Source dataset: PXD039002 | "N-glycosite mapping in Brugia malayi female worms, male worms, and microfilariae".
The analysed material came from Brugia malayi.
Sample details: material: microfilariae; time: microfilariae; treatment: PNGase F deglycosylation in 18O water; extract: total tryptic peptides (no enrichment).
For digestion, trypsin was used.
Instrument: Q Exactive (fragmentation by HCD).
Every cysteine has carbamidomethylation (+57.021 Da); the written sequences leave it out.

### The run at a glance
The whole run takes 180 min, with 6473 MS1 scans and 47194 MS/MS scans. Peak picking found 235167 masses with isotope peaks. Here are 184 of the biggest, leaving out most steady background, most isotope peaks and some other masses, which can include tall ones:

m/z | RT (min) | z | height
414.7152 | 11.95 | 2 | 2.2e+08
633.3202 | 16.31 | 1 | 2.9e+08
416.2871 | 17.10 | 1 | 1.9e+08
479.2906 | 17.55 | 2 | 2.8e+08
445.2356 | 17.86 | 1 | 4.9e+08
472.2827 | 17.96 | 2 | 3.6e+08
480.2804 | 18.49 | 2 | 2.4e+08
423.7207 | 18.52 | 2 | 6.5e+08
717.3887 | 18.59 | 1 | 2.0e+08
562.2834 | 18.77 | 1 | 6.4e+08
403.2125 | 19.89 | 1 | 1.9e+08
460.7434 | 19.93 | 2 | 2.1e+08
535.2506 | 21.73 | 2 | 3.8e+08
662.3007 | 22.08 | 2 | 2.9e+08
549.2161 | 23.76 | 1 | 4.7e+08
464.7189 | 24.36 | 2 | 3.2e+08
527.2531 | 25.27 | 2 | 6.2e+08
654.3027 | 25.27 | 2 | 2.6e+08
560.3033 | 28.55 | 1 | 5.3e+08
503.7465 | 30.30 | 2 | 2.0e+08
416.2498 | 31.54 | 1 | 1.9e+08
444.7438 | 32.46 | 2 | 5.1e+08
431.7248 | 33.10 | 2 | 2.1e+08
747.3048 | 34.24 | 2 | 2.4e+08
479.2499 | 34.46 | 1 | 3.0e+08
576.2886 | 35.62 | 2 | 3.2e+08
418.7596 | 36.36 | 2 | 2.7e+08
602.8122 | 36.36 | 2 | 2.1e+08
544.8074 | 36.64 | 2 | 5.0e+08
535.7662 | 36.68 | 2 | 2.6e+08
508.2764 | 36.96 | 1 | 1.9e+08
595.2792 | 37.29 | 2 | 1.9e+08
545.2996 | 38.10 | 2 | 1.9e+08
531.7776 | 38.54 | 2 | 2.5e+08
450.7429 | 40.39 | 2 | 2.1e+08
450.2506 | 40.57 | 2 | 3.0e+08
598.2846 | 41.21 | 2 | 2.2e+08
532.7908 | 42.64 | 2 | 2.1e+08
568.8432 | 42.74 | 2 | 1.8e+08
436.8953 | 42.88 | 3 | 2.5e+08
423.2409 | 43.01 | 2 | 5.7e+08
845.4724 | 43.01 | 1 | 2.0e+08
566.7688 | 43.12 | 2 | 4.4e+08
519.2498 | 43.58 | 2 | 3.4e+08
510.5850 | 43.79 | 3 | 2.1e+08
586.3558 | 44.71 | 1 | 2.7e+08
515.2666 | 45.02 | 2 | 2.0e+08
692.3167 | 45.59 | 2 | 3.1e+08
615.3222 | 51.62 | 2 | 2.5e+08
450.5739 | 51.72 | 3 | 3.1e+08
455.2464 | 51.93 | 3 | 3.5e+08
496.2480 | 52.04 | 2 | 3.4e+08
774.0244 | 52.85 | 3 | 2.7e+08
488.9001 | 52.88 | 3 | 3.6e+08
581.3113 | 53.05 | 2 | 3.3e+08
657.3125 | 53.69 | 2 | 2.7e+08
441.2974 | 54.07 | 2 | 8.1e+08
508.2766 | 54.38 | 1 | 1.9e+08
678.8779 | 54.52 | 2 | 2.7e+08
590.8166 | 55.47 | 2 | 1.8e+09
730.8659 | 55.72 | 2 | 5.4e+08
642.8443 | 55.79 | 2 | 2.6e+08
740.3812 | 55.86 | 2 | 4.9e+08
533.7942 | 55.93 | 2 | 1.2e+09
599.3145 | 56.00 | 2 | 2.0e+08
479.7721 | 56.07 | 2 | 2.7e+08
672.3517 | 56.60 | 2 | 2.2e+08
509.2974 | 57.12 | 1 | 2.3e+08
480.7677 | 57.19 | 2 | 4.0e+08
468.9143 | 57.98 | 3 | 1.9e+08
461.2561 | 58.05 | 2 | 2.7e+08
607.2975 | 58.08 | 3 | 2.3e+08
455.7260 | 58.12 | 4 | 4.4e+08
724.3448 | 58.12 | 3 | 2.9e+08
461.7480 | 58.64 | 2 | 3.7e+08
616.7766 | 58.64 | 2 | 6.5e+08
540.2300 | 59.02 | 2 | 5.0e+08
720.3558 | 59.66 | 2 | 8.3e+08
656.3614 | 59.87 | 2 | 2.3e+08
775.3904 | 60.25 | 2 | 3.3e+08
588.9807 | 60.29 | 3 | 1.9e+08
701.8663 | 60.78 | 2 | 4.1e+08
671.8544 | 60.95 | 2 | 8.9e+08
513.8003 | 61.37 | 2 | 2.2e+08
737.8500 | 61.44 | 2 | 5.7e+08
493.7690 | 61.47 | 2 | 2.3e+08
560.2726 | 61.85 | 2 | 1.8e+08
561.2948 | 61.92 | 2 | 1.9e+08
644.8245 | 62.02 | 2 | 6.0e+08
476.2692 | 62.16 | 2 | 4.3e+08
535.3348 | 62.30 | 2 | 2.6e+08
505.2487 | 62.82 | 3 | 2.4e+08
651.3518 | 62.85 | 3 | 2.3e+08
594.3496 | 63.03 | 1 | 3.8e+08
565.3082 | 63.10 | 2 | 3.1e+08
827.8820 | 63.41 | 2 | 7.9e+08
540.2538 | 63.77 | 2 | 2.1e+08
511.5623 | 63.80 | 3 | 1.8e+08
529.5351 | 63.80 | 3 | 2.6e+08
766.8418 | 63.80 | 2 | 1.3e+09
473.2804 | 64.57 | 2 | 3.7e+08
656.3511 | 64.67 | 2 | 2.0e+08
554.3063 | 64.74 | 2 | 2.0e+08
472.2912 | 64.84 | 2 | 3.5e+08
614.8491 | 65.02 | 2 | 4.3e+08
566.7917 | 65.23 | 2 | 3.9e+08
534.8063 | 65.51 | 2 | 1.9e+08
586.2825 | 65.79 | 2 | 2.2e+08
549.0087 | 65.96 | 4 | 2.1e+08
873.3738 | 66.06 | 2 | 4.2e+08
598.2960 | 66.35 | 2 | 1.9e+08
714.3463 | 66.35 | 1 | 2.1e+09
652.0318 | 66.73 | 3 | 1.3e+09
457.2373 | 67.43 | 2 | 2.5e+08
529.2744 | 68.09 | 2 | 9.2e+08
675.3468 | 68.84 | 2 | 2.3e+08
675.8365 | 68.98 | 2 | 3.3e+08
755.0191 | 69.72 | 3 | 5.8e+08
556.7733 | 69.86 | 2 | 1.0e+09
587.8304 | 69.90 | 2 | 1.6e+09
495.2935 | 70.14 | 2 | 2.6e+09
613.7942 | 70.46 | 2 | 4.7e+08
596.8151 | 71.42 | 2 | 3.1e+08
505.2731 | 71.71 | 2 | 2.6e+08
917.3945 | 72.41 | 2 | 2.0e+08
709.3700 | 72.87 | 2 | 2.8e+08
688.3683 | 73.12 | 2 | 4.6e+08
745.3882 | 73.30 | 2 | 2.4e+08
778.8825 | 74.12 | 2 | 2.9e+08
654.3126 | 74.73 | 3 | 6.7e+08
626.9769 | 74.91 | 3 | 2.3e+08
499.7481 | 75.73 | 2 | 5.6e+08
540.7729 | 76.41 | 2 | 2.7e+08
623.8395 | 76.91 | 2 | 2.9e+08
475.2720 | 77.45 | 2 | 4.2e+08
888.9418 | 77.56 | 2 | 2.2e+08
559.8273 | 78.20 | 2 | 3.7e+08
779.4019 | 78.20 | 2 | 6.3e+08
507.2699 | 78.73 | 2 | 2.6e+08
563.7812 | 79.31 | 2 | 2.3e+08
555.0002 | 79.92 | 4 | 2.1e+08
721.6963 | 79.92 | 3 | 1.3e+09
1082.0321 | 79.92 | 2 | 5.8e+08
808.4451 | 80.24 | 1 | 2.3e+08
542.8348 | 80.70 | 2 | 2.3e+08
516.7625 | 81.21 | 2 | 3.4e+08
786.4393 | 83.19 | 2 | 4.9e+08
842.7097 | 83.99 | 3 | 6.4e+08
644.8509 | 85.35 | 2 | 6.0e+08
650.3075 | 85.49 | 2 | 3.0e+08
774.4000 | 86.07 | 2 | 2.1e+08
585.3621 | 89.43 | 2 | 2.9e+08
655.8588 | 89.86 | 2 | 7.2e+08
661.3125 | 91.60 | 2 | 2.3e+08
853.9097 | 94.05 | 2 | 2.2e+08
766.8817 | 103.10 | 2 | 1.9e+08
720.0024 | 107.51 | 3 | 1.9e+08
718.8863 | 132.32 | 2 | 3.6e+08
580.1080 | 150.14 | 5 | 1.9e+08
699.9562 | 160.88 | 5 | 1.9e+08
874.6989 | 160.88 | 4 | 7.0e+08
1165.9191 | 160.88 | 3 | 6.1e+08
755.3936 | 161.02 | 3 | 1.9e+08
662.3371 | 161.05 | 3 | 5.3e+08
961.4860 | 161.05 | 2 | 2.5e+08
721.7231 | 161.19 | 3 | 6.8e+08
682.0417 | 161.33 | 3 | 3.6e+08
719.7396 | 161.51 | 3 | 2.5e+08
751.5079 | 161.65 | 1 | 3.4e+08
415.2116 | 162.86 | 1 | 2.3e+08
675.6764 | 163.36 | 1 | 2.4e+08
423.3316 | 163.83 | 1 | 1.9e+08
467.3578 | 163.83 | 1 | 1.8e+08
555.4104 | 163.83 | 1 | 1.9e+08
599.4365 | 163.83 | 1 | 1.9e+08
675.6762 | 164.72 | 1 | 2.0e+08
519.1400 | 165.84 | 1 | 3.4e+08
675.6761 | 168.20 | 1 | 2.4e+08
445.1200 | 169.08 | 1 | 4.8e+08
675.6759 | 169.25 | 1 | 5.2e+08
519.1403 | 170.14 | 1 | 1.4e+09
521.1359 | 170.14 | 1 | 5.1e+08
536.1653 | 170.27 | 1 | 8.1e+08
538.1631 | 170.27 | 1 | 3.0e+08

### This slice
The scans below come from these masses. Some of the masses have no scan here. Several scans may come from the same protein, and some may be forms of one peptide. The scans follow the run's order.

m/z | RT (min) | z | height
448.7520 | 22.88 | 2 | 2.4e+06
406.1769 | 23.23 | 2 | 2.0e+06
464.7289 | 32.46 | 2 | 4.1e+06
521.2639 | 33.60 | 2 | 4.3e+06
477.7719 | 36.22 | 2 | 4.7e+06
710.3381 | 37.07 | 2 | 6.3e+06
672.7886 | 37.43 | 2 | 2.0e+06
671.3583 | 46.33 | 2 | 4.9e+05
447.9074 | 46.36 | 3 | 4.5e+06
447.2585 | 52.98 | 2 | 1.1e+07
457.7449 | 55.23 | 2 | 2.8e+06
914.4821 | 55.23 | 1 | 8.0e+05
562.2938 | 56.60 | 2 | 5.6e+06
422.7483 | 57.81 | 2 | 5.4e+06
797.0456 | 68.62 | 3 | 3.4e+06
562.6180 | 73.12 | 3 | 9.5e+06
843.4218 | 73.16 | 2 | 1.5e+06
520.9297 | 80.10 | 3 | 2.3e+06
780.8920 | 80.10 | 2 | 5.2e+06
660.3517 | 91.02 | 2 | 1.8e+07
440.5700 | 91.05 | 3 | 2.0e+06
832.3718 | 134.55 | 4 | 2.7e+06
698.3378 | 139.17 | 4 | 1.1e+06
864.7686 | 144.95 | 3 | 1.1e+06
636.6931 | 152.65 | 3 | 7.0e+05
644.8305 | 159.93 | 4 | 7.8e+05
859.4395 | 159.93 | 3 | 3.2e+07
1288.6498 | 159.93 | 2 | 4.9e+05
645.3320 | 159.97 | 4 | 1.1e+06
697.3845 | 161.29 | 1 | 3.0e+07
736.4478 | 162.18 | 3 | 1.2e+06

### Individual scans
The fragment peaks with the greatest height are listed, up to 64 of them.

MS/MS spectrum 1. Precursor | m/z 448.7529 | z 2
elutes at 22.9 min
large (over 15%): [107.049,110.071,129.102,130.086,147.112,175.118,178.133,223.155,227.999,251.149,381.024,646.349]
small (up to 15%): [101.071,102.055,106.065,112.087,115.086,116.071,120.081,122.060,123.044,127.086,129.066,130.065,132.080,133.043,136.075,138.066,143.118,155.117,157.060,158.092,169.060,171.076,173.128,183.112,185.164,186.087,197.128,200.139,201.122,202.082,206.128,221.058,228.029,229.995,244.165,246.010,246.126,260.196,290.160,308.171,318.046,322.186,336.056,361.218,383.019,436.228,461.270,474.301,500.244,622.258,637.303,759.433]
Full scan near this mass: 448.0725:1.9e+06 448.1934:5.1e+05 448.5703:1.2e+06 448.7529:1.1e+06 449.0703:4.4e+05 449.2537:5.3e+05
Matched peaks: y1 +K (147.112) | y2 +I (260.196) | y4 +SN (461.270) | y6 +GQ (646.349) | y7 +I (759.433) | b2 +HI (251.149) | b3 +G (308.171) | b4 +Q (436.228) | b6 +SN (637.303) | y1-H2O (129.102) | y1-NH3 (130.086) | b3-H2O (290.160) | a2 (223.155) | immonium Q (101.071) | immonium H (110.071)
Peptide: HIGQSNIK
Estimated confidence: 99%
Lower-ranked matches: -

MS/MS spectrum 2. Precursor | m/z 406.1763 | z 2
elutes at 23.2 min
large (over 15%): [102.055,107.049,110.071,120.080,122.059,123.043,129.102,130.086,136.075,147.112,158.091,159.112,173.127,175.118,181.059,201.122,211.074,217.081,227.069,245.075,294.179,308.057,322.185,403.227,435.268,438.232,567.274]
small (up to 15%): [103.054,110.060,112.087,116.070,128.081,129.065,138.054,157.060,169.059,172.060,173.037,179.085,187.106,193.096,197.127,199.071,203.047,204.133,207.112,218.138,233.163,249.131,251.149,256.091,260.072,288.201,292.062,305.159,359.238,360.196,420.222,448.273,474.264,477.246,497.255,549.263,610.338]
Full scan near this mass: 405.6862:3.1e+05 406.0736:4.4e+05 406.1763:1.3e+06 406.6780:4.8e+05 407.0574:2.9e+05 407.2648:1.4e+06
Matched peaks: y1 +K (147.112) | y2 +F (294.179) | y4 +GS (438.232) | y5 +E (567.274) | b2 +DE (245.075) | y1-H2O (129.102) | y1-NH3 (130.086) | y4-H2O (420.222) | y5-H2O (549.263) | a2 (217.081) | immonium E (102.055) | immonium F (120.080)
Peptide: DEEGSFK
Estimated confidence: 70%
Lower-ranked matches: -

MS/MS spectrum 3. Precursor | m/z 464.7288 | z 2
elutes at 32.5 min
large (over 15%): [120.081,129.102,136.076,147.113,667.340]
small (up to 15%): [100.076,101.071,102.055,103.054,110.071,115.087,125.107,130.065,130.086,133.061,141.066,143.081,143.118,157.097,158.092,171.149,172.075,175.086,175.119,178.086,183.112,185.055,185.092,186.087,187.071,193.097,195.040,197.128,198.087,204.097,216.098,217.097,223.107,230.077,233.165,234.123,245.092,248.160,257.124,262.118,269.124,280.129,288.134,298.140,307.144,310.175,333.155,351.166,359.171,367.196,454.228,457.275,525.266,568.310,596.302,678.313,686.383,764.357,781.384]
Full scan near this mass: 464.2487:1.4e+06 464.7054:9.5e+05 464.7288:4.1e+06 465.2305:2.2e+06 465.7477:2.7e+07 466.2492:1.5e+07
Matched peaks: y1 +K (147.113) | y2 +Y (310.175) | y3 +G (367.196) | y4 +S (454.228) | y5 +A (525.266) | y6 +A (596.302) | y7 +A (667.340) | y8 +N (781.384) | b2 +FN (262.118) | b3 +A (333.155) | y1-H2O (129.102) | y1-NH3 (130.086) | y8-NH3 (764.357) | b2-NH3 (245.092) | a2 (234.123) | internal AA-CO (115.087) | internal AA (143.081) | internal NA-CO (158.092) | internal NA (186.087) | internal ASG-H2O (198.087) | internal ASG (216.098) | internal NAA (257.124) | immonium F (120.081) | immonium Y (136.076)
Peptide: FNAAASGYK
Estimated confidence: 99%
Lower-ranked matches: -

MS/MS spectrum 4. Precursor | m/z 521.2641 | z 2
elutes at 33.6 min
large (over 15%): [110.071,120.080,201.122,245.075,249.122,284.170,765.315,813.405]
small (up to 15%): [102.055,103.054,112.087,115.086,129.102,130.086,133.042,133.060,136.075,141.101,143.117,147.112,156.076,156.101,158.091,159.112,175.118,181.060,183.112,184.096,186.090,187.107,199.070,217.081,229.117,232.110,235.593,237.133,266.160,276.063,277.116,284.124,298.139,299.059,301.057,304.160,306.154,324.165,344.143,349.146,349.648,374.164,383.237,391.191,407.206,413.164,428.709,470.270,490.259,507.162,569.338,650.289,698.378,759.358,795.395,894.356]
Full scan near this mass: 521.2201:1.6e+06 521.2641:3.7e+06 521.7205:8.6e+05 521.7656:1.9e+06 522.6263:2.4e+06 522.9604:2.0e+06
Matched peaks: y1 +K (147.112) | y2 +H (284.170) | y3 +V (383.237) | y4 +S (470.270) | y5 +V (569.338) | y6 +E (698.378) | y7 +D (813.405) | y7 2+ (407.206) | b2 +DI (229.117) | b3 +D (344.143) | y1-H2O (129.102) | y1-NH3 (130.086) | y2-H2O (266.160) | y7-H2O (795.395) | a2 (201.122) | internal VS-CO (159.112) | internal VS (187.107) | internal DE-CO (217.081) | internal VH (237.133) | internal DE (245.075) | internal SVH-H2O (306.154) | internal SVH (324.165) | immonium E (102.055) | immonium H (110.071)
Peptide: DIDEVSVHK
Estimated confidence: 99%
Lower-ranked matches: -

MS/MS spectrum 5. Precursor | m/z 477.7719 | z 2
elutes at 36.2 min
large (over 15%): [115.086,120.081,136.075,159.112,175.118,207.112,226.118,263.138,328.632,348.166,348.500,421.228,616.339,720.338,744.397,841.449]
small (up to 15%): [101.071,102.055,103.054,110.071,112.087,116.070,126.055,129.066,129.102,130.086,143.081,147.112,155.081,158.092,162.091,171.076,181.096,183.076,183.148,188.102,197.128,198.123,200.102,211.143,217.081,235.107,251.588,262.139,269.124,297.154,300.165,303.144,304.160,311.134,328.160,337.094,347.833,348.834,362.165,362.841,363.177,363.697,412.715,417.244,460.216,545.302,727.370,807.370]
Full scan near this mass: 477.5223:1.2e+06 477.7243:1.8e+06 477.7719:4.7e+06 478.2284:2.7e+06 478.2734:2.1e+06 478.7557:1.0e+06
Matched peaks: y1 +R (175.118) | y2 +E (304.160) | y3 +I (417.244) | y4 +Q (545.302) | y5 +A (616.339) | y6 +Q (744.397) | y7 +P (841.449) | y7 2+ (421.228) | b2 +IP (211.143) | y1-NH3 (158.092) | y6-NH3 (727.370) | y6-H2O 2+ (363.697) | y7-NH3 2+ (412.715) | a2 (183.148) | internal PQA (297.154) | internal QAQ (328.160) | immonium Q (101.071) | immonium E (102.055) | immonium R-NH3 (112.087)
Peptide: IPQAQIER
Estimated confidence: 99%
Lower-ranked matches: -

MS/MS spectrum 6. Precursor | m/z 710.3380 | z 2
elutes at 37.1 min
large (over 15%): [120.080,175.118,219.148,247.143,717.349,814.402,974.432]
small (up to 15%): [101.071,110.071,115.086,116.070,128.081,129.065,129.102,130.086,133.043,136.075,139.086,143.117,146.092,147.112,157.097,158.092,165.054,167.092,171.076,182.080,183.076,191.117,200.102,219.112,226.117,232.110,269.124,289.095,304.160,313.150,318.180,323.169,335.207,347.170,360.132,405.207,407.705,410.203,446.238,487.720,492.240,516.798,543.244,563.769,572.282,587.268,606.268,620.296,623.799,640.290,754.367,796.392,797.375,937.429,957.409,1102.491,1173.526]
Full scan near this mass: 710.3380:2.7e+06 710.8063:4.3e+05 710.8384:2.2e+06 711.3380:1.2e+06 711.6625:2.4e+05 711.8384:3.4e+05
Matched peaks: y1 +R (175.118) | y2 +E (304.160) | y3 +T (405.207) | y4 +S (492.240) | y5 +Q (620.296) | y6 +P (717.349) | y7 +P (814.402) | y7 2+ (407.705) | y8 +C (974.432) | y8 2+ (487.720) | y9 +Q (1102.491) | y10 +A (1173.526) | y10 2+ (587.268) | b2 +VF (247.143) | b3 +A (318.180) | b4 +Q (446.238) | b5 +C (606.268) | y1-NH3 (158.092) | y7-H2O (796.392) | y7-NH3 (797.375) | y8-NH3 (957.409) | a2 (219.148) | internal FA-CO (191.117) | internal AQ (200.102) | internal FA (219.112) | internal PQ (226.117) | internal QC (289.095) | internal PQS (313.150) | internal PPQ (323.169) | internal FAQ (347.170) | internal AQC (360.132) | internal PPQS (410.203) | internal PPQSTE (640.290) | immonium Q (101.071) | immonium F (120.080) | immonium C(cam) (133.043)
Peptide: VFAQCPPQSTER
Estimated confidence: 99%
Lower-ranked matches: -

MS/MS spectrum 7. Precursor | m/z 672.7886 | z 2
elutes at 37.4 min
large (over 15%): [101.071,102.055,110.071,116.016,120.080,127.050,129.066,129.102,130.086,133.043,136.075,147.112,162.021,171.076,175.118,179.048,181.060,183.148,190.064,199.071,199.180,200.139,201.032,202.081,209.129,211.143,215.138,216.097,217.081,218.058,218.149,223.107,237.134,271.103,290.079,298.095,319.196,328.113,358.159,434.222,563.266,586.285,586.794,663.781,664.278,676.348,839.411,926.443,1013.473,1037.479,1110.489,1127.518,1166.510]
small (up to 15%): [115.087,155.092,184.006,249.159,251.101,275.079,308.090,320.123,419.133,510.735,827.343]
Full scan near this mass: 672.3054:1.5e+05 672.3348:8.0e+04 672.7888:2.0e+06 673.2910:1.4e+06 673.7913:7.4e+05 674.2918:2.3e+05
Matched peaks: y1 +K (147.112) | y2 +A (218.149) | y3 +T (319.196) | y4 +D (434.222) | y5 +E (563.266) | y6 +L (676.348) | y7 +Y (839.411) | y8 +S (926.443) | y9 +S (1013.473) | y10 +N (1127.518) | b2 +GC (218.058) | b4 +NS (419.133) | y1-H2O (129.102) | y1-NH3 (130.086) | y2-H2O (200.139) | y10-NH3 (1110.489) | a2 (190.064) | prec-H2O 2+ (663.781) | prec-NH3 2+ (664.278) | internal LED (358.159) | immonium E (102.055) | immonium C(cam) (133.043) | immonium Y (136.075)
Peptide: GCNSSYLEDTAK
Estimated confidence: 99%
Lower-ranked matches: -

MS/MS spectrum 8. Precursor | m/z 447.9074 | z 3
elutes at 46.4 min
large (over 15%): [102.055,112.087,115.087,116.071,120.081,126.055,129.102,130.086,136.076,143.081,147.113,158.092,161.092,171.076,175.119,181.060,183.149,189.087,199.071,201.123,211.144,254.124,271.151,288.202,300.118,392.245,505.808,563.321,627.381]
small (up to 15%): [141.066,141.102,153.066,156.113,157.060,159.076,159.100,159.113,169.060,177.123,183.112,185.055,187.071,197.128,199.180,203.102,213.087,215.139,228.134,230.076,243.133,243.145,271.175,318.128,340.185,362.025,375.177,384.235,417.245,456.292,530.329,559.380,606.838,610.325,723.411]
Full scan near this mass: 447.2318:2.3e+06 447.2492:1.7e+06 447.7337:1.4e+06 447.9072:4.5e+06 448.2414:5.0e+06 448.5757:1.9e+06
Matched peaks: y1 +R (175.119) | y2 +L (288.202) | y3 +E (417.245) | y4 +I (530.329) | y5 +P (627.381) | y6 2+ +R (392.245) | y8 2+ +LN (505.808) | y9 2+ +D (563.321) | y10 2+ +S (606.838) | y1-NH3 (158.092) | y2-NH3 (271.175) | b2-H2O (199.071) | a1 (102.055) | a2 (189.087) | internal PIE (340.185) | internal LNR (384.235) | immonium R-NH3 (112.087)
Peptide: ESDLNRPIELR
Estimated confidence: 99%
Lower-ranked matches: -

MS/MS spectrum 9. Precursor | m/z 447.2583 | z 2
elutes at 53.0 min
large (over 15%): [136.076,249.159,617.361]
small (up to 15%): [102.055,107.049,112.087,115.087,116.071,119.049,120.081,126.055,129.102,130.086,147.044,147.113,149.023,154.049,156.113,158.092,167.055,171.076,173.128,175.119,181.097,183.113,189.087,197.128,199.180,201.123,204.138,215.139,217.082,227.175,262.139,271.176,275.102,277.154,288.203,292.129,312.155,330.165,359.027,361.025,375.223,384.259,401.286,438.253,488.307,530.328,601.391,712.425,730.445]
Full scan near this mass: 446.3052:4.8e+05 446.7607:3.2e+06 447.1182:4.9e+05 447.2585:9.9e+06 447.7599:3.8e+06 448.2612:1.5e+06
Matched peaks: y1 +R (175.119) | y2 +L (288.203) | y3 +I (401.286) | y4 +E (530.328) | y5 +S (617.361) | y6 +I (730.445) | b2 +YI (277.154) | y1-NH3 (158.092) | y2-NH3 (271.176) | y3-NH3 (384.259) | a2 (249.159) | prec-H2O 2+ (438.253) | internal IS-CO (173.128) | internal IS-H2O (183.113) | internal SE-CO (189.087) | internal IL-CO (199.180) | internal IS (201.123) | internal SE (217.082) | internal IL (227.175) | internal ISE-H2O (312.155) | internal ISE (330.165) | immonium E (102.055) | immonium R-NH3 (112.087) | immonium Y (136.076)
Peptide: YISEILR
Estimated confidence: 99%
Lower-ranked matches: -

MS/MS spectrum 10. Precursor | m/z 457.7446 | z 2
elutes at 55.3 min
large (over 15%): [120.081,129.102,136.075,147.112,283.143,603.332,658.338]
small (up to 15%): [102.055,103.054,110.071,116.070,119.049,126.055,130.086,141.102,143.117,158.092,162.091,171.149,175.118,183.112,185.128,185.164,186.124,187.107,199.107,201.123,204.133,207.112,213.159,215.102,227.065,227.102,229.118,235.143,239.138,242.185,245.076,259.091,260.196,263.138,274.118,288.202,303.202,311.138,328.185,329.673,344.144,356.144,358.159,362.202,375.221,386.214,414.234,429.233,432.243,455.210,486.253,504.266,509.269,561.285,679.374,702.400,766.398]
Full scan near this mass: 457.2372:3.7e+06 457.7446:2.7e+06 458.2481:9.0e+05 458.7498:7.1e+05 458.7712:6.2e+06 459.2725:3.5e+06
Matched peaks: y1 +K (147.112) | y2 +G (204.133) | y3 +V (303.202) | y4 +E (432.243) | y5 +E (561.285) | y6 +P (658.338) | y6 2+ (329.673) | y7 2+ +L (386.214) | y1-H2O (129.102) | y1-NH3 (130.086) | y2-H2O (186.124) | y2-NH3 (187.107) | y4-H2O (414.234) | b2-H2O (239.138) | a1 (116.070) | immonium E (102.055)
Peptide: [+42.0106]-TLPEEVGK
Estimated confidence: 99%
Lower-ranked matches: -

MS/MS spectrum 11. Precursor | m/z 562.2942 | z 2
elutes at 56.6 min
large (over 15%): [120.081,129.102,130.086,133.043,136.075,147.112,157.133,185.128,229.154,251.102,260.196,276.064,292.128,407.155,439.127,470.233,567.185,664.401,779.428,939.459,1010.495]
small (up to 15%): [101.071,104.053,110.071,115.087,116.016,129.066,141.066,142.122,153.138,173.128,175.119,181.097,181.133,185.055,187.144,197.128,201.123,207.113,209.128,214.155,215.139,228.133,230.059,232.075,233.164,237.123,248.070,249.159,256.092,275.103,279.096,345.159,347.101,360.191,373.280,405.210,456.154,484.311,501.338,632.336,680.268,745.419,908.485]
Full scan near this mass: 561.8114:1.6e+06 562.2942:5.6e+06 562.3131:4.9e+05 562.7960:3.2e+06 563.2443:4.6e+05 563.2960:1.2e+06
Matched peaks: y1 +K (147.112) | y2 +L (260.196) | y3 +I (373.280) | y4 +Q (501.338) | y5 +Y (664.401) | y6 +D (779.428) | y7 +C (939.459) | y7 2+ (470.233) | y8 +A (1010.495) | b2 +LA (185.128) | b3 +C (345.159) | y1-H2O (129.102) | y1-NH3 (130.086) | y4-NH3 (484.311) | a2 (157.133) | internal AC (232.075) | internal CD-CO (248.070) | internal DY-CO (251.102) | internal CD (276.064) | internal DY (279.096) | internal YQ (292.128) | internal ACD (347.101) | internal YQI (405.210) | internal DYQ (407.155) | internal CDY (439.127) | internal CDYQ (567.185) | immonium Q (101.071) | immonium C(cam) (133.043) | immonium Y (136.075)
Peptide: LACDYQILK
Estimated confidence: 99%
Lower-ranked matches: -

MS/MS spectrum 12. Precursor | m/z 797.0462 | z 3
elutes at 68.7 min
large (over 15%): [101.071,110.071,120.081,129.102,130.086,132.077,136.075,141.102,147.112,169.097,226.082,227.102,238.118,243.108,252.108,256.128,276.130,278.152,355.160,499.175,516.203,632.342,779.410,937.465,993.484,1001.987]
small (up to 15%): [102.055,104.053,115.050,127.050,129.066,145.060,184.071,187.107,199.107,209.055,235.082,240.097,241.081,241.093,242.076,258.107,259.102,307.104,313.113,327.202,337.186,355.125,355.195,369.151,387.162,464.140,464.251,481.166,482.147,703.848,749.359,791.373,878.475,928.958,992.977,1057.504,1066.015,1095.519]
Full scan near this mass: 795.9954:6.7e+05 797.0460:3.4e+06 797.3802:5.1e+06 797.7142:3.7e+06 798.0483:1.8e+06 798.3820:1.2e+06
Matched peaks: y1 +K (147.112) | y2 +M (278.152) | y4 +SV (464.251) | y6 +PA (632.342) | y7 +F (779.410) | y8 +V (878.475) | y12 2+ (703.848) | y16 2+ (937.465) | y17 2+ +E (1001.987) | y18 2+ +Q (1066.015) | b2 +GS (145.060) | b3 +N (259.102) | b4 +Q (387.162) | b5 +E (516.203) | y1-H2O (129.102) | y1-NH3 (130.086) | y16-NH3 2+ (928.958) | y17-H2O 2+ (992.977) | y18-NH3 2+ (1057.504) | b2-H2O (127.050) | b3-H2O (241.093) | b3-NH3 (242.076) | b4-H2O (369.151) | b5-NH3 (499.175) | prec-NH3 3+ (791.373) | internal PA-CO (141.102) | internal PA (169.097) | internal SV (187.107) | internal EP-CO (199.107) | internal EP (227.102) | internal PAS-H2O (238.118) | internal QE-H2O (240.097) | internal NQ (243.108) | internal NH (252.108) | internal PAS (256.128) | internal QE (258.107) | internal QEP (355.160) | internal PASV (355.195) | immonium Q (101.071) | immonium E (102.055) | immonium M (104.053) | immonium H (110.071) | immonium F (120.081) | immonium Y (136.075) | y17-H2O 2+ isotope (993.484)
Peptide: GSNQEPEQINHNYVFPASVMK
Estimated confidence: 99%
Lower-ranked matches: -

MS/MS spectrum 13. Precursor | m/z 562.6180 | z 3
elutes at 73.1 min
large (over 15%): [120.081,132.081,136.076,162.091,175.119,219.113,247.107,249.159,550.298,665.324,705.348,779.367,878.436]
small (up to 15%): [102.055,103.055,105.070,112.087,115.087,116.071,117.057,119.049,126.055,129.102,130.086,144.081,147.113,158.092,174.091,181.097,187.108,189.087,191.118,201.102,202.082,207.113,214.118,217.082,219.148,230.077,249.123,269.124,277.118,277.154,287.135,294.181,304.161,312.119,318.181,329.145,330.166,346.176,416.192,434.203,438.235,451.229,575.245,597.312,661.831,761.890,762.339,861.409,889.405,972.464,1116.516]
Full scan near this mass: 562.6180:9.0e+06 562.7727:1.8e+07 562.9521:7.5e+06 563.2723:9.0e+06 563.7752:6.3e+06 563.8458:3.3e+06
Matched peaks: y1 +K (147.113) | y2 +F (294.181) | y4 +GS (438.235) | y10 2+ (597.312) | y11 2+ +E (661.831) | y12 2+ +S (705.348) | y13 2+ +I (761.890) | b2 +YI (277.154) | y1-H2O (129.102) | y1-NH3 (130.086) | b3-H2O (346.176) | a2 (249.159) | internal ISE (330.166) | immonium E (102.055) | immonium R-NH3 (112.087) | immonium F (120.081) | immonium Y (136.076)
Peptide: YISEILRDEEGSFK
Estimated confidence: 99%
Lower-ranked matches: -

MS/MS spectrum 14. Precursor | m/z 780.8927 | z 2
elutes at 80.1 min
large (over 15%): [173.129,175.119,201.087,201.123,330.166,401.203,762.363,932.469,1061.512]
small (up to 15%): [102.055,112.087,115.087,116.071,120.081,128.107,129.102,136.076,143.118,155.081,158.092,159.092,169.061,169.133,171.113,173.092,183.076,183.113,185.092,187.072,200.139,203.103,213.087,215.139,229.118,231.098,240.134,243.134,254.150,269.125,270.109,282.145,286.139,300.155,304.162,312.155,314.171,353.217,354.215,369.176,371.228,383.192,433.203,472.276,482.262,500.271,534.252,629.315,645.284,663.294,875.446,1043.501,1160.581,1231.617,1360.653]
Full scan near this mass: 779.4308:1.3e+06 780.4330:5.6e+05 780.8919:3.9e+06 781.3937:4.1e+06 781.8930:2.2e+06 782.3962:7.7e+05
Matched peaks: y1 +R (175.119) | y2 +E (304.162) | y3 +E (433.203) | y4 +T (534.252) | y5 +E (663.294) | y6 +V (762.363) | y7 +L (875.446) | y8 +G (932.469) | y9 +E (1061.512) | y10 +V (1160.581) | y11 +A (1231.617) | y12 +E (1360.653) | b2 +SL (201.123) | b3 +E (330.166) | b4 +A (401.203) | b5 +V (500.271) | b6 +E (629.315) | y1-NH3 (158.092) | y5-H2O (645.284) | y9-H2O (1043.501) | b2-H2O (183.113) | b3-H2O (312.155) | b4-H2O (383.192) | b5-H2O (482.262) | a2 (173.129) | a5 (472.276) | internal AV-CO (143.118) | internal EG-H2O (169.061) | internal AV (171.113) | internal EA-CO (173.092) | internal EA-H2O (183.076) | internal EG (187.072) | internal EA (201.087) | internal ET-CO (203.103) | internal ET-H2O (213.087) | internal LE-CO (215.139) | internal VE (229.118) | internal ET (231.098) | internal LE (243.134) | internal EAV-H2O (282.145) | internal VEG (286.139) | internal EAV (300.155) | internal LEA (314.171) | immonium E (102.055) | immonium R-NH3 (112.087)
Peptide: SLEAVEGLVETEER
Estimated confidence: 99%
Lower-ranked matches: -

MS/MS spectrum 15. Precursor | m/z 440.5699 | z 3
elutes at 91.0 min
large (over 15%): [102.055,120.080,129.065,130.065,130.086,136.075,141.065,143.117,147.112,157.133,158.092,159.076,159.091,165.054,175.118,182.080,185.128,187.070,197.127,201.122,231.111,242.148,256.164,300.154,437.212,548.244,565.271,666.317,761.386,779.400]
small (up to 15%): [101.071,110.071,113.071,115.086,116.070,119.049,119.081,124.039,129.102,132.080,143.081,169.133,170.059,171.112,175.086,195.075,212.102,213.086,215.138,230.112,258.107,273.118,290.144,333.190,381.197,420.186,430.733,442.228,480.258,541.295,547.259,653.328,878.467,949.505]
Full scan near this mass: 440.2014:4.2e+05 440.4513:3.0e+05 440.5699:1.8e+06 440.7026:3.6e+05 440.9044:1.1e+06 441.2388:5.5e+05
Matched peaks: y1 +R (175.118) | y2 +D (290.144) | y3 +F (437.212) | y4 +Q (565.271) | y5 +T (666.317) | y6 +L (779.400) | y7 +V (878.467) | y8 +A (949.505) | b2 +GE (187.070) | b3 +L (300.154) | b5 +AA (442.228) | b6 +V (541.295) | y1-NH3 (158.092) | y2-NH3 (273.118) | y3-NH3 (420.186) | y4-H2O (547.259) | y4-NH3 (548.244) | y6-H2O (761.386) | y6-H2O 2+ (381.197) | y7-H2O 2+ (430.733) | a2 (159.076) | internal AA-CO (115.086) | internal AA (143.081) | internal AV-CO (143.117) | internal LA-CO (157.133) | internal AV (171.112) | internal LA (185.128) | internal LT-H2O (197.127) | internal TQ-H2O (212.102) | internal LT (215.138) | internal TQ (230.112) | internal AAV (242.148) | internal LAA (256.164) | immonium Q (101.071) | immonium E (102.055) | immonium F (120.080)
Peptide: GELAAVLTQFDR
Estimated confidence: 99%
Lower-ranked matches: -

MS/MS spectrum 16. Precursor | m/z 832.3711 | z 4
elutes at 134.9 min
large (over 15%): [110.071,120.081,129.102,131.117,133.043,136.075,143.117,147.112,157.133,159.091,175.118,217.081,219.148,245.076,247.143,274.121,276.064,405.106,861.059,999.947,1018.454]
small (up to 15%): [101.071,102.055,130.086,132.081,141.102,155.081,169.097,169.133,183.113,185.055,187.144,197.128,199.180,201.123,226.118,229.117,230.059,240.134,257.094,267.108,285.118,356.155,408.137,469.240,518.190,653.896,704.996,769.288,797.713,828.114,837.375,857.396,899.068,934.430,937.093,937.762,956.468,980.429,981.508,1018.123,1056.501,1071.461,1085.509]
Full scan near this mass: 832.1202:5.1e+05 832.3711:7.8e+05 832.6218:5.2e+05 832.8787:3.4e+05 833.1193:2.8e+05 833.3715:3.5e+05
Matched peaks: y1 +R (175.118) | y7 (857.396) | y8 +V (956.468) | y9 +E (1085.509) | y23 3+ (899.068) | y26 3+ +DEL (1018.123) | y27 3+ +C (1071.461) | b2 +IC (274.121) | b4 +DE (518.190) | internal CDE (405.106) | internal DYE (408.137) | immonium Q (101.071) | immonium E (102.055) | immonium H (110.071) | immonium C(cam) (133.043) | immonium Y (136.075) | y26 3+ isotope (1018.454)
Peptide: ICDELDAPSHCTADYEIIHEVCHAVSQR selected as M+1
Estimated confidence: 90%
Lower-ranked matches: -

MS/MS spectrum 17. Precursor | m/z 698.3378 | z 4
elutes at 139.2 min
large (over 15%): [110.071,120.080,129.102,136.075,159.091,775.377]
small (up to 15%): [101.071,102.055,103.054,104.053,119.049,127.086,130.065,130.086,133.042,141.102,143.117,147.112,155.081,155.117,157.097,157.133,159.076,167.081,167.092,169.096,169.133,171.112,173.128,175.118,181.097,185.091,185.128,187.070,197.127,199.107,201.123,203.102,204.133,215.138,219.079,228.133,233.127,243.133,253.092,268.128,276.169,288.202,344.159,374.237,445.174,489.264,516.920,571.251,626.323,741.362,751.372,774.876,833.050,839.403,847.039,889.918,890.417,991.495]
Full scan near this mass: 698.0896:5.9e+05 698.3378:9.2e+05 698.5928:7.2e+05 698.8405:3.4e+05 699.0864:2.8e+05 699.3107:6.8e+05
Matched peaks: y1 +K (147.112) | y2 +G (204.133) | y4 +GL (374.237) | y5 +D (489.264) | y6 +H (626.323) | y9 +FAF (991.495) | y14 2+ (774.876) | y14 3+ (516.920) | y15 2+ +E (839.403) | y16 2+ +T (889.918) | b2 +FK (276.169) | b6 (751.372) | y1-H2O (129.102) | y1-NH3 (130.086) | internal GL-CO (143.117) | internal PS-CO (157.097) | internal PS-H2O (167.081) | internal GL (171.112) | internal PT-H2O (181.097) | internal PS (185.091) | internal PT (199.107) | internal EI-CO (215.138) | internal SM (219.079) | internal GLG (228.133) | internal EI (243.133) | internal HD (253.092) | internal EPSM (445.174) | immonium E (102.055) | immonium M (104.053) | immonium H (110.071) | immonium F (120.080) | immonium Y (136.075) | y14 2+ isotope (775.377) | y16 2+ isotope (890.417)
Peptide: FKPTYNPYTEPSMEIFAFHDGLGK selected as M+1
Estimated confidence: 90%
Lower-ranked matches: -

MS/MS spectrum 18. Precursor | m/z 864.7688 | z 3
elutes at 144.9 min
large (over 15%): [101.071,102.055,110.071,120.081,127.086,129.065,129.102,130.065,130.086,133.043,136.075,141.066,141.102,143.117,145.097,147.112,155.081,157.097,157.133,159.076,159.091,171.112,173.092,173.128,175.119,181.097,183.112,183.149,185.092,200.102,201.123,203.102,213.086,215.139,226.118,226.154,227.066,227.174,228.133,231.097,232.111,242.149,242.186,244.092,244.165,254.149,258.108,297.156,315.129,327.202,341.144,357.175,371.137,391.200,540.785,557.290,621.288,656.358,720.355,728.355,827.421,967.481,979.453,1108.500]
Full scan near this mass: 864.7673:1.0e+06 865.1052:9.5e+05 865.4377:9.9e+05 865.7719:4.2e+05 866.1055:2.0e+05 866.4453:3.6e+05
Matched peaks: y1 +K (147.112) | y2 +P (244.165) | y3 +M[+15.9949] (391.200) | y5 +TE (621.288) | y6 +V (720.355) | y8 +CV (979.453) | y9 +E (1108.500) | b2 +TA (173.092) | b8 (728.355) | b9 +V (827.421) | y1-H2O (129.102) | y1-NH3 (130.086) | y2-H2O (226.154) | y3-CH4SO (327.202) | y5-CH4SO (557.290) | y6-CH4SO (656.358) | b2-H2O (155.081) | b11-H2O (967.481) | a2 (145.097) | internal AAG (200.102) | internal AGV (228.133) | internal DAA (258.108) | internal QDA (315.129) | internal LQD (357.175) | immonium Q (101.071) | immonium E (102.055) | immonium C(cam) (133.043)
Peptide: TALQDAAGVASLLATTECVVTEM[+15.9949]PK
Estimated confidence: 90%
Lower-ranked matches: -

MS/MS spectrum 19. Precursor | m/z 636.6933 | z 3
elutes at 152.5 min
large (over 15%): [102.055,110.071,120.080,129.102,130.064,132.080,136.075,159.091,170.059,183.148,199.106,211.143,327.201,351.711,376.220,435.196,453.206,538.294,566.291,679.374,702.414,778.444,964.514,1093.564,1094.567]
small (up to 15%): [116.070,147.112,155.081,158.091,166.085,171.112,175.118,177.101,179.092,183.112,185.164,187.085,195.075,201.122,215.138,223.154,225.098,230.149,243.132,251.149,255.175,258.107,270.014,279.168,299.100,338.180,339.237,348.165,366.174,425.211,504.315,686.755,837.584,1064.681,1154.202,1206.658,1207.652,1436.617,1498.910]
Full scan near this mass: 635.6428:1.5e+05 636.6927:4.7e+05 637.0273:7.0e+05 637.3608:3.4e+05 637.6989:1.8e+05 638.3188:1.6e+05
Matched peaks: y1 +F (166.085) | y2 +L (279.168) | y3 +P (376.220) | y4 +K (504.315) | y6 +PT (702.414) | y6 2+ (351.711) | b4 (453.206) | b5 +L (566.291) | b6 +I (679.374) | b7 +V (778.444) | b8 +W (964.514) | b9 +E (1093.564) | b4-H2O (435.196) | a2 (201.122) | a4 (425.211) | a5 (538.294) | internal PT-CO (171.112) | internal IP-CO (183.148) | internal PT (199.106) | internal IP (211.143) | internal EI-CO (215.138) | internal HL-CO (223.154) | internal SH (225.098) | internal TK (230.149) | internal EI (243.132) | internal HL (251.149) | internal PTK (327.201) | internal LSH (338.180) | internal KPL (339.237) | immonium E (102.055) | immonium H (110.071) | immonium F (120.080) | immonium W (159.091) | b9 isotope (1094.567)
Peptide: DLSHLIVWEIPTKPLF
Estimated confidence: 98%
Lower-ranked matches: -

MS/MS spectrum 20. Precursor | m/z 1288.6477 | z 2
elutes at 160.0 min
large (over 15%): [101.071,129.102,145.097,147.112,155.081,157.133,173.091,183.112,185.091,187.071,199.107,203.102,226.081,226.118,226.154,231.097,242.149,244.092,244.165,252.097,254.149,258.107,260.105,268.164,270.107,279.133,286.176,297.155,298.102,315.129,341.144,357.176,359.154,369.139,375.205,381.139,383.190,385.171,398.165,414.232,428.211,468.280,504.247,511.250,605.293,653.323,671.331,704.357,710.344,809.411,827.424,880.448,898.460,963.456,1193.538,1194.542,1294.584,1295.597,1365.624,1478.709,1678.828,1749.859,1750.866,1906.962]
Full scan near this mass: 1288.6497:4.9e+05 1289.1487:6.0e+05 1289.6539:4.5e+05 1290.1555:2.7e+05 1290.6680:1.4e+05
Relative to scan 18, the neutral mass is about 16.00 Da lighter. Recurring here: that scan's b2, b9, y1 and y2. Shifted by that mass: scan 18's y3 to 375.205, y5 to 605.293, y6 to 704.357, y8 to 963.456.
Matched peaks: y1 +K (147.112) | y2 +P (244.165) | y3 +M (375.205) | y4 +E (504.247) | y5 +T (605.293) | y6 +V (704.357) | y8 +CV (963.456) | y10 +TE (1193.538) | y11 +T (1294.584) | y12 +A (1365.624) | y13 +L (1478.709) | y15 +SL (1678.828) | y16 +A (1749.859) | b2 +TA (173.091) | b3 +L (286.176) | b4 +Q (414.232) | b7 +DAA (671.331) | b9 +GV (827.424) | b10 +A (898.460) | y1-H2O (129.102) | y2-H2O (226.154) | b2-H2O (155.081) | b3-H2O (268.164) | b5-H2O (511.250) | b7-H2O (653.323) | b8-H2O (710.344) | b9-H2O (809.411) | b10-H2O (880.448) | a2 (145.097) | internal TT-H2O (185.091) | internal DA (187.071) | internal TT (203.102) | internal TE (231.097) | internal LQ (242.149) | internal QD (244.092) | internal DAA (258.107) | internal CV (260.105) | internal QDA (315.129) | internal LQD (357.176) | internal ALQD (428.211) | immonium Q (101.071) | y10 isotope (1194.542) | y11 isotope (1295.597) | y16 isotope (1750.866)
Peptide: TALQDAAGVASLLATTECVVTEMPK
Estimated confidence: 99%
Lower-ranked matches: -

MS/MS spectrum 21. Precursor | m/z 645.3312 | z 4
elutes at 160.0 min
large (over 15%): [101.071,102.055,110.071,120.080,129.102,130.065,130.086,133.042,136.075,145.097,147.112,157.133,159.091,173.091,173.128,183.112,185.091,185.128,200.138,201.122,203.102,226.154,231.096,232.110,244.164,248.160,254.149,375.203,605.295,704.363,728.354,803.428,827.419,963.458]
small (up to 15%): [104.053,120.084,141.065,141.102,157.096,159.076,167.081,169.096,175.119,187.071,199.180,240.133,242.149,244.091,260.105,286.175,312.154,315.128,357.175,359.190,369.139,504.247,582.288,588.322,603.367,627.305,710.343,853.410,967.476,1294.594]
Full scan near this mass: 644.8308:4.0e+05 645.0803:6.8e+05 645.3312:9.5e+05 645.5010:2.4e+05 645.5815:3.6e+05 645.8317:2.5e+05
Matched peaks: y1 +K (147.112) | y2 +P (244.164) | y3 +M (375.203) | y4 +E (504.247) | y5 +T (605.295) | y6 +V (704.363) | y7 +V (803.428) | y8 +C (963.458) | y11 +TTE (1294.594) | b2 +TA (173.091) | b3 +L (286.175) | b8 (728.354) | b9 +V (827.419) | y1-H2O (129.102) | y1-NH3 (130.086) | y2-H2O (226.154) | b6-H2O (582.288) | b8-H2O (710.343) | b11-H2O (967.476) | a2 (145.097) | internal QDA (315.128) | internal LQD (357.175) | immonium Q (101.071) | immonium E (102.055) | immonium M (104.053) | immonium C(cam) (133.042)
Peptide: TALQDAAGVASLLATTECVVTEMPK selected as M+2
Estimated confidence: 99%
Lower-ranked matches: -

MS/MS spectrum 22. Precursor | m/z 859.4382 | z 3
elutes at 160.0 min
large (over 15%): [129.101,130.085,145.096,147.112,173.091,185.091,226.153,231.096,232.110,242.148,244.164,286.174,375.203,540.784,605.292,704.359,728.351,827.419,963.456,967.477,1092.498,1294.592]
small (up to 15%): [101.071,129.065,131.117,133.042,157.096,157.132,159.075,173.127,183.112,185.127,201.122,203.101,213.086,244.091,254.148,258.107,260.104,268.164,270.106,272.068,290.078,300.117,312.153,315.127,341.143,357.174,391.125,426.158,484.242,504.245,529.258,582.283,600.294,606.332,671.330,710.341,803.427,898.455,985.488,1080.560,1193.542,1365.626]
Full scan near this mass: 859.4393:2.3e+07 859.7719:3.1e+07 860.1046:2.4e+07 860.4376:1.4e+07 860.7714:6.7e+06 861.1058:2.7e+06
Same neutral mass as scan 20, in a different charge state and at about the same time. Recurring here: that scan's y3, y4, y5, y6, y8, y10, y11 and y12.
Matched peaks: y1 +K (147.112) | y2 +P (244.164) | y3 +M (375.203) | y4 +E (504.245) | y5 +T (605.292) | y6 +V (704.359) | y7 +V (803.427) | y8 +C (963.456) | y9 +E (1092.498) | y10 +T (1193.542) | y11 +T (1294.592) | y12 +A (1365.626) | b2 +TA (173.091) | b3 +L (286.174) | b5 +QD (529.258) | b6 +A (600.294) | b7 +A (671.330) | b8 +G (728.351) | b9 +V (827.419) | b10 +A (898.455) | b11 +S (985.488) | y1-H2O (129.101) | y1-NH3 (130.085) | y2-H2O (226.153) | b3-H2O (268.164) | b6-H2O (582.283) | b8-H2O (710.341) | b11-H2O (967.477) | b12-H2O (1080.560) | a2 (145.096) | internal AG (129.065) | internal GV (157.096) | internal AL-CO (157.132) | internal AS (159.075) | internal SL-CO (173.127) | internal SL-H2O (183.112) | internal TT-H2O (185.091) | internal AL (185.127) | internal SL (201.122) | internal TT (203.101) | internal TE-H2O (213.086) | internal TE (231.096) | internal CV-CO (232.110) | internal LQ (242.148) | internal QD (244.091) | internal DAA (258.107) | internal CV (260.104) | internal EC-H2O (272.068) | internal EC (290.078) | internal QDA (315.127) | internal LQD (357.174) | internal TEC (391.125) | immonium Q (101.071) | immonium C(cam) (133.042)
Peptide: TALQDAAGVASLLATTECVVTEMPK
Estimated confidence: 99%
Lower-ranked matches: -

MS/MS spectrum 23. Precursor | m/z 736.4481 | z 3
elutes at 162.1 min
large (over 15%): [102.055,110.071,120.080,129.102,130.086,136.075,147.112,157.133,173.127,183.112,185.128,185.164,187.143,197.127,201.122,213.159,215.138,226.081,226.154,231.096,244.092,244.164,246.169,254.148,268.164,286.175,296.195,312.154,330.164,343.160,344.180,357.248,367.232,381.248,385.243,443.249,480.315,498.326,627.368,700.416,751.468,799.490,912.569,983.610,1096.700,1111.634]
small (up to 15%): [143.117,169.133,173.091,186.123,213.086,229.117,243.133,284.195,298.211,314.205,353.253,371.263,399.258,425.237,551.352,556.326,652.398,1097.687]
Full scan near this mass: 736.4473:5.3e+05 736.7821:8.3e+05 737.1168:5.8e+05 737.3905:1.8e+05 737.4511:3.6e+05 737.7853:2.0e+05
Matched peaks: y1 +K (147.112) | y2 +P (244.164) | y3 +I (357.248) | y6 +TEI (700.416) | y7 +V (799.490) | y8 +I (912.569) | y9 +A (983.610) | y10 +L (1096.700) | b2 +IA (185.128) | b3 +T (286.175) | b4 +I (399.258) | b5 +V (498.326) | b11 (1111.634) | y1-H2O (129.102) | y1-NH3 (130.086) | y2-H2O (226.154) | b3-H2O (268.164) | b4-H2O (381.248) | b5-H2O (480.315) | b6-H2O (551.352) | b7-H2O (652.398) | b8-H2O (751.468) | a2 (157.133) | a4 (371.263) | internal AT (173.091) | internal TV-CO (173.127) | internal TV-H2O (183.112) | internal IV-CO (185.164) | internal TI-CO (187.143) | internal TI-H2O (197.127) | internal TV (201.122) | internal TE-H2O (213.086) | internal IV (213.159) | internal TI (215.138) | internal EN-H2O (226.081) | internal VE (229.117) | internal TE (231.096) | internal EI (243.133) | internal EN (244.092) | internal IVA (284.195) | internal TIV-H2O (296.195) | internal LAI (298.211) | internal TVE-H2O (312.154) | internal TIV (314.205) | internal TVE (330.164) | internal VEN (343.160) | internal TEI (344.180) | internal ATIV (385.243) | internal IVTE (443.249) | immonium E (102.055)
Peptide: IATIVATVENVLAIVTEIIPK
Estimated confidence: 99%
Lower-ranked matches: -

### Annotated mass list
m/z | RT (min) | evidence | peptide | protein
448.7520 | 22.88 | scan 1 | HIGQSNIK | hexokinase (A0A1I9G0N7)
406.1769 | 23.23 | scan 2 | DEEGSFK (uncertain) | hexokinase (A0A1I9G0N7), if the peptide is right
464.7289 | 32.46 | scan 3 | FNAAASGYK | hexokinase (A0A1I9G0N7)
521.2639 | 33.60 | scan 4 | DIDEVSVHK | hexokinase (A0A1I9G0N7)
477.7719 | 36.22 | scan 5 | IPQAQIER | Bm14824, isoform a (A0A0K0J1U2)
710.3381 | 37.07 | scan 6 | VFAQCPPQSTER | bma-hrpk-1.2
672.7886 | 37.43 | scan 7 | GCNSSYLEDTAK | hexokinase (A0A1I9G0N7)
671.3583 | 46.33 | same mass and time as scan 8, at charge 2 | ESDLNRPIELR | bma-hrpk-1.2
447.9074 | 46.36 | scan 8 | ESDLNRPIELR | bma-hrpk-1.2
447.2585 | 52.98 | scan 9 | YISEILR | hexokinase (A0A1I9G0N7)
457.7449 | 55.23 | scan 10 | [+42.0106]-TLPEEVGK | hexokinase (A0A1I9G0N7)
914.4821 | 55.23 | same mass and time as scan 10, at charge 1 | [+42.0106]-TLPEEVGK | hexokinase (A0A1I9G0N7)
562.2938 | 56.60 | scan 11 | LACDYQILK | Bm14824, isoform a (A0A0K0J1U2)
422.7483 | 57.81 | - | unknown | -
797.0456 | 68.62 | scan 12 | GSNQEPEQINHNYVFPASVMK | hexokinase (A0A1I9G0N7)
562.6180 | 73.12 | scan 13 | YISEILRDEEGSFK | hexokinase (A0A1I9G0N7)
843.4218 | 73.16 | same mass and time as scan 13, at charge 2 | YISEILRDEEGSFK | hexokinase (A0A1I9G0N7)
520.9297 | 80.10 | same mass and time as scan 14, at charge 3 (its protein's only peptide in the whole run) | SLEAVEGLVETEER | phenylalanine--tRNA ligase (A0A1P6BGA4) (rests on one peptide)
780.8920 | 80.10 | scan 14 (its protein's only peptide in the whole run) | SLEAVEGLVETEER | phenylalanine--tRNA ligase (A0A1P6BGA4) (rests on one peptide)
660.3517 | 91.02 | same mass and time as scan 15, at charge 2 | GELAAVLTQFDR | hexokinase (A0A1I9G0N7)
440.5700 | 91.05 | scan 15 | GELAAVLTQFDR | hexokinase (A0A1I9G0N7)
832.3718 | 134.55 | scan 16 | ICDELDAPSHCTADYEIIHEVCHAVSQR selected as M+1 | hexokinase (A0A1I9G0N7)
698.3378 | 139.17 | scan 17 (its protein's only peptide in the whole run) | FKPTYNPYTEPSMEIFAFHDGLGK selected as M+1 | phenylalanine--tRNA ligase (A0A1P6BGA4) (rests on one peptide)
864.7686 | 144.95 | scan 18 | TALQDAAGVASLLATTECVVTEM[+15.9949]PK | bma-hsp-60
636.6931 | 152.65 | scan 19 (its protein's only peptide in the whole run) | DLSHLIVWEIPTKPLF | Bma-unc-16 (rests on one peptide)
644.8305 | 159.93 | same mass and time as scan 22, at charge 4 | TALQDAAGVASLLATTECVVTEMPK | bma-hsp-60
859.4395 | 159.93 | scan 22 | TALQDAAGVASLLATTECVVTEMPK | bma-hsp-60
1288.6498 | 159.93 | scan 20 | TALQDAAGVASLLATTECVVTEMPK | bma-hsp-60
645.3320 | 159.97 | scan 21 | TALQDAAGVASLLATTECVVTEMPK selected as M+2 | bma-hsp-60
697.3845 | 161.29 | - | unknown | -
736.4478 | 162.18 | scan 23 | IATIVATVENVLAIVTEIIPK | bma-hrpk-1.2

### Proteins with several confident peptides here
- Scans 1, 3, 4, 7, 9, 10, 12, 13, 15 and 16: 10 peptides of hexokinase (Bm7152, A0A1I9G0N7). These scans cover residues 50-57, 131-151, 265-276, 280-288, 305-325, 375-388, 393-420 and 435-442 of its 1181 residues. Scan 2 may belong here too.
- Scans 5 and 11: 2 peptides of Bm14824, isoform a (Bm14824, A0A0K0J1U2). These scans cover residues 256-263 and 281-289 of its 357 residues.
- Scans 6, 8 and 23: 3 peptides of Bm3607, isoform b (bma-hrpk-1.2, A0A0K0JB12). These scans cover residues 83-103, 113-123 and 155-166 of its 345 residues.
- Scans 14 and 17: 2 peptides of phenylalanine--tRNA ligase (Bm13984, A0A1P6BGA4). These scans cover residues 128-141 and 488-511 of its 581 residues.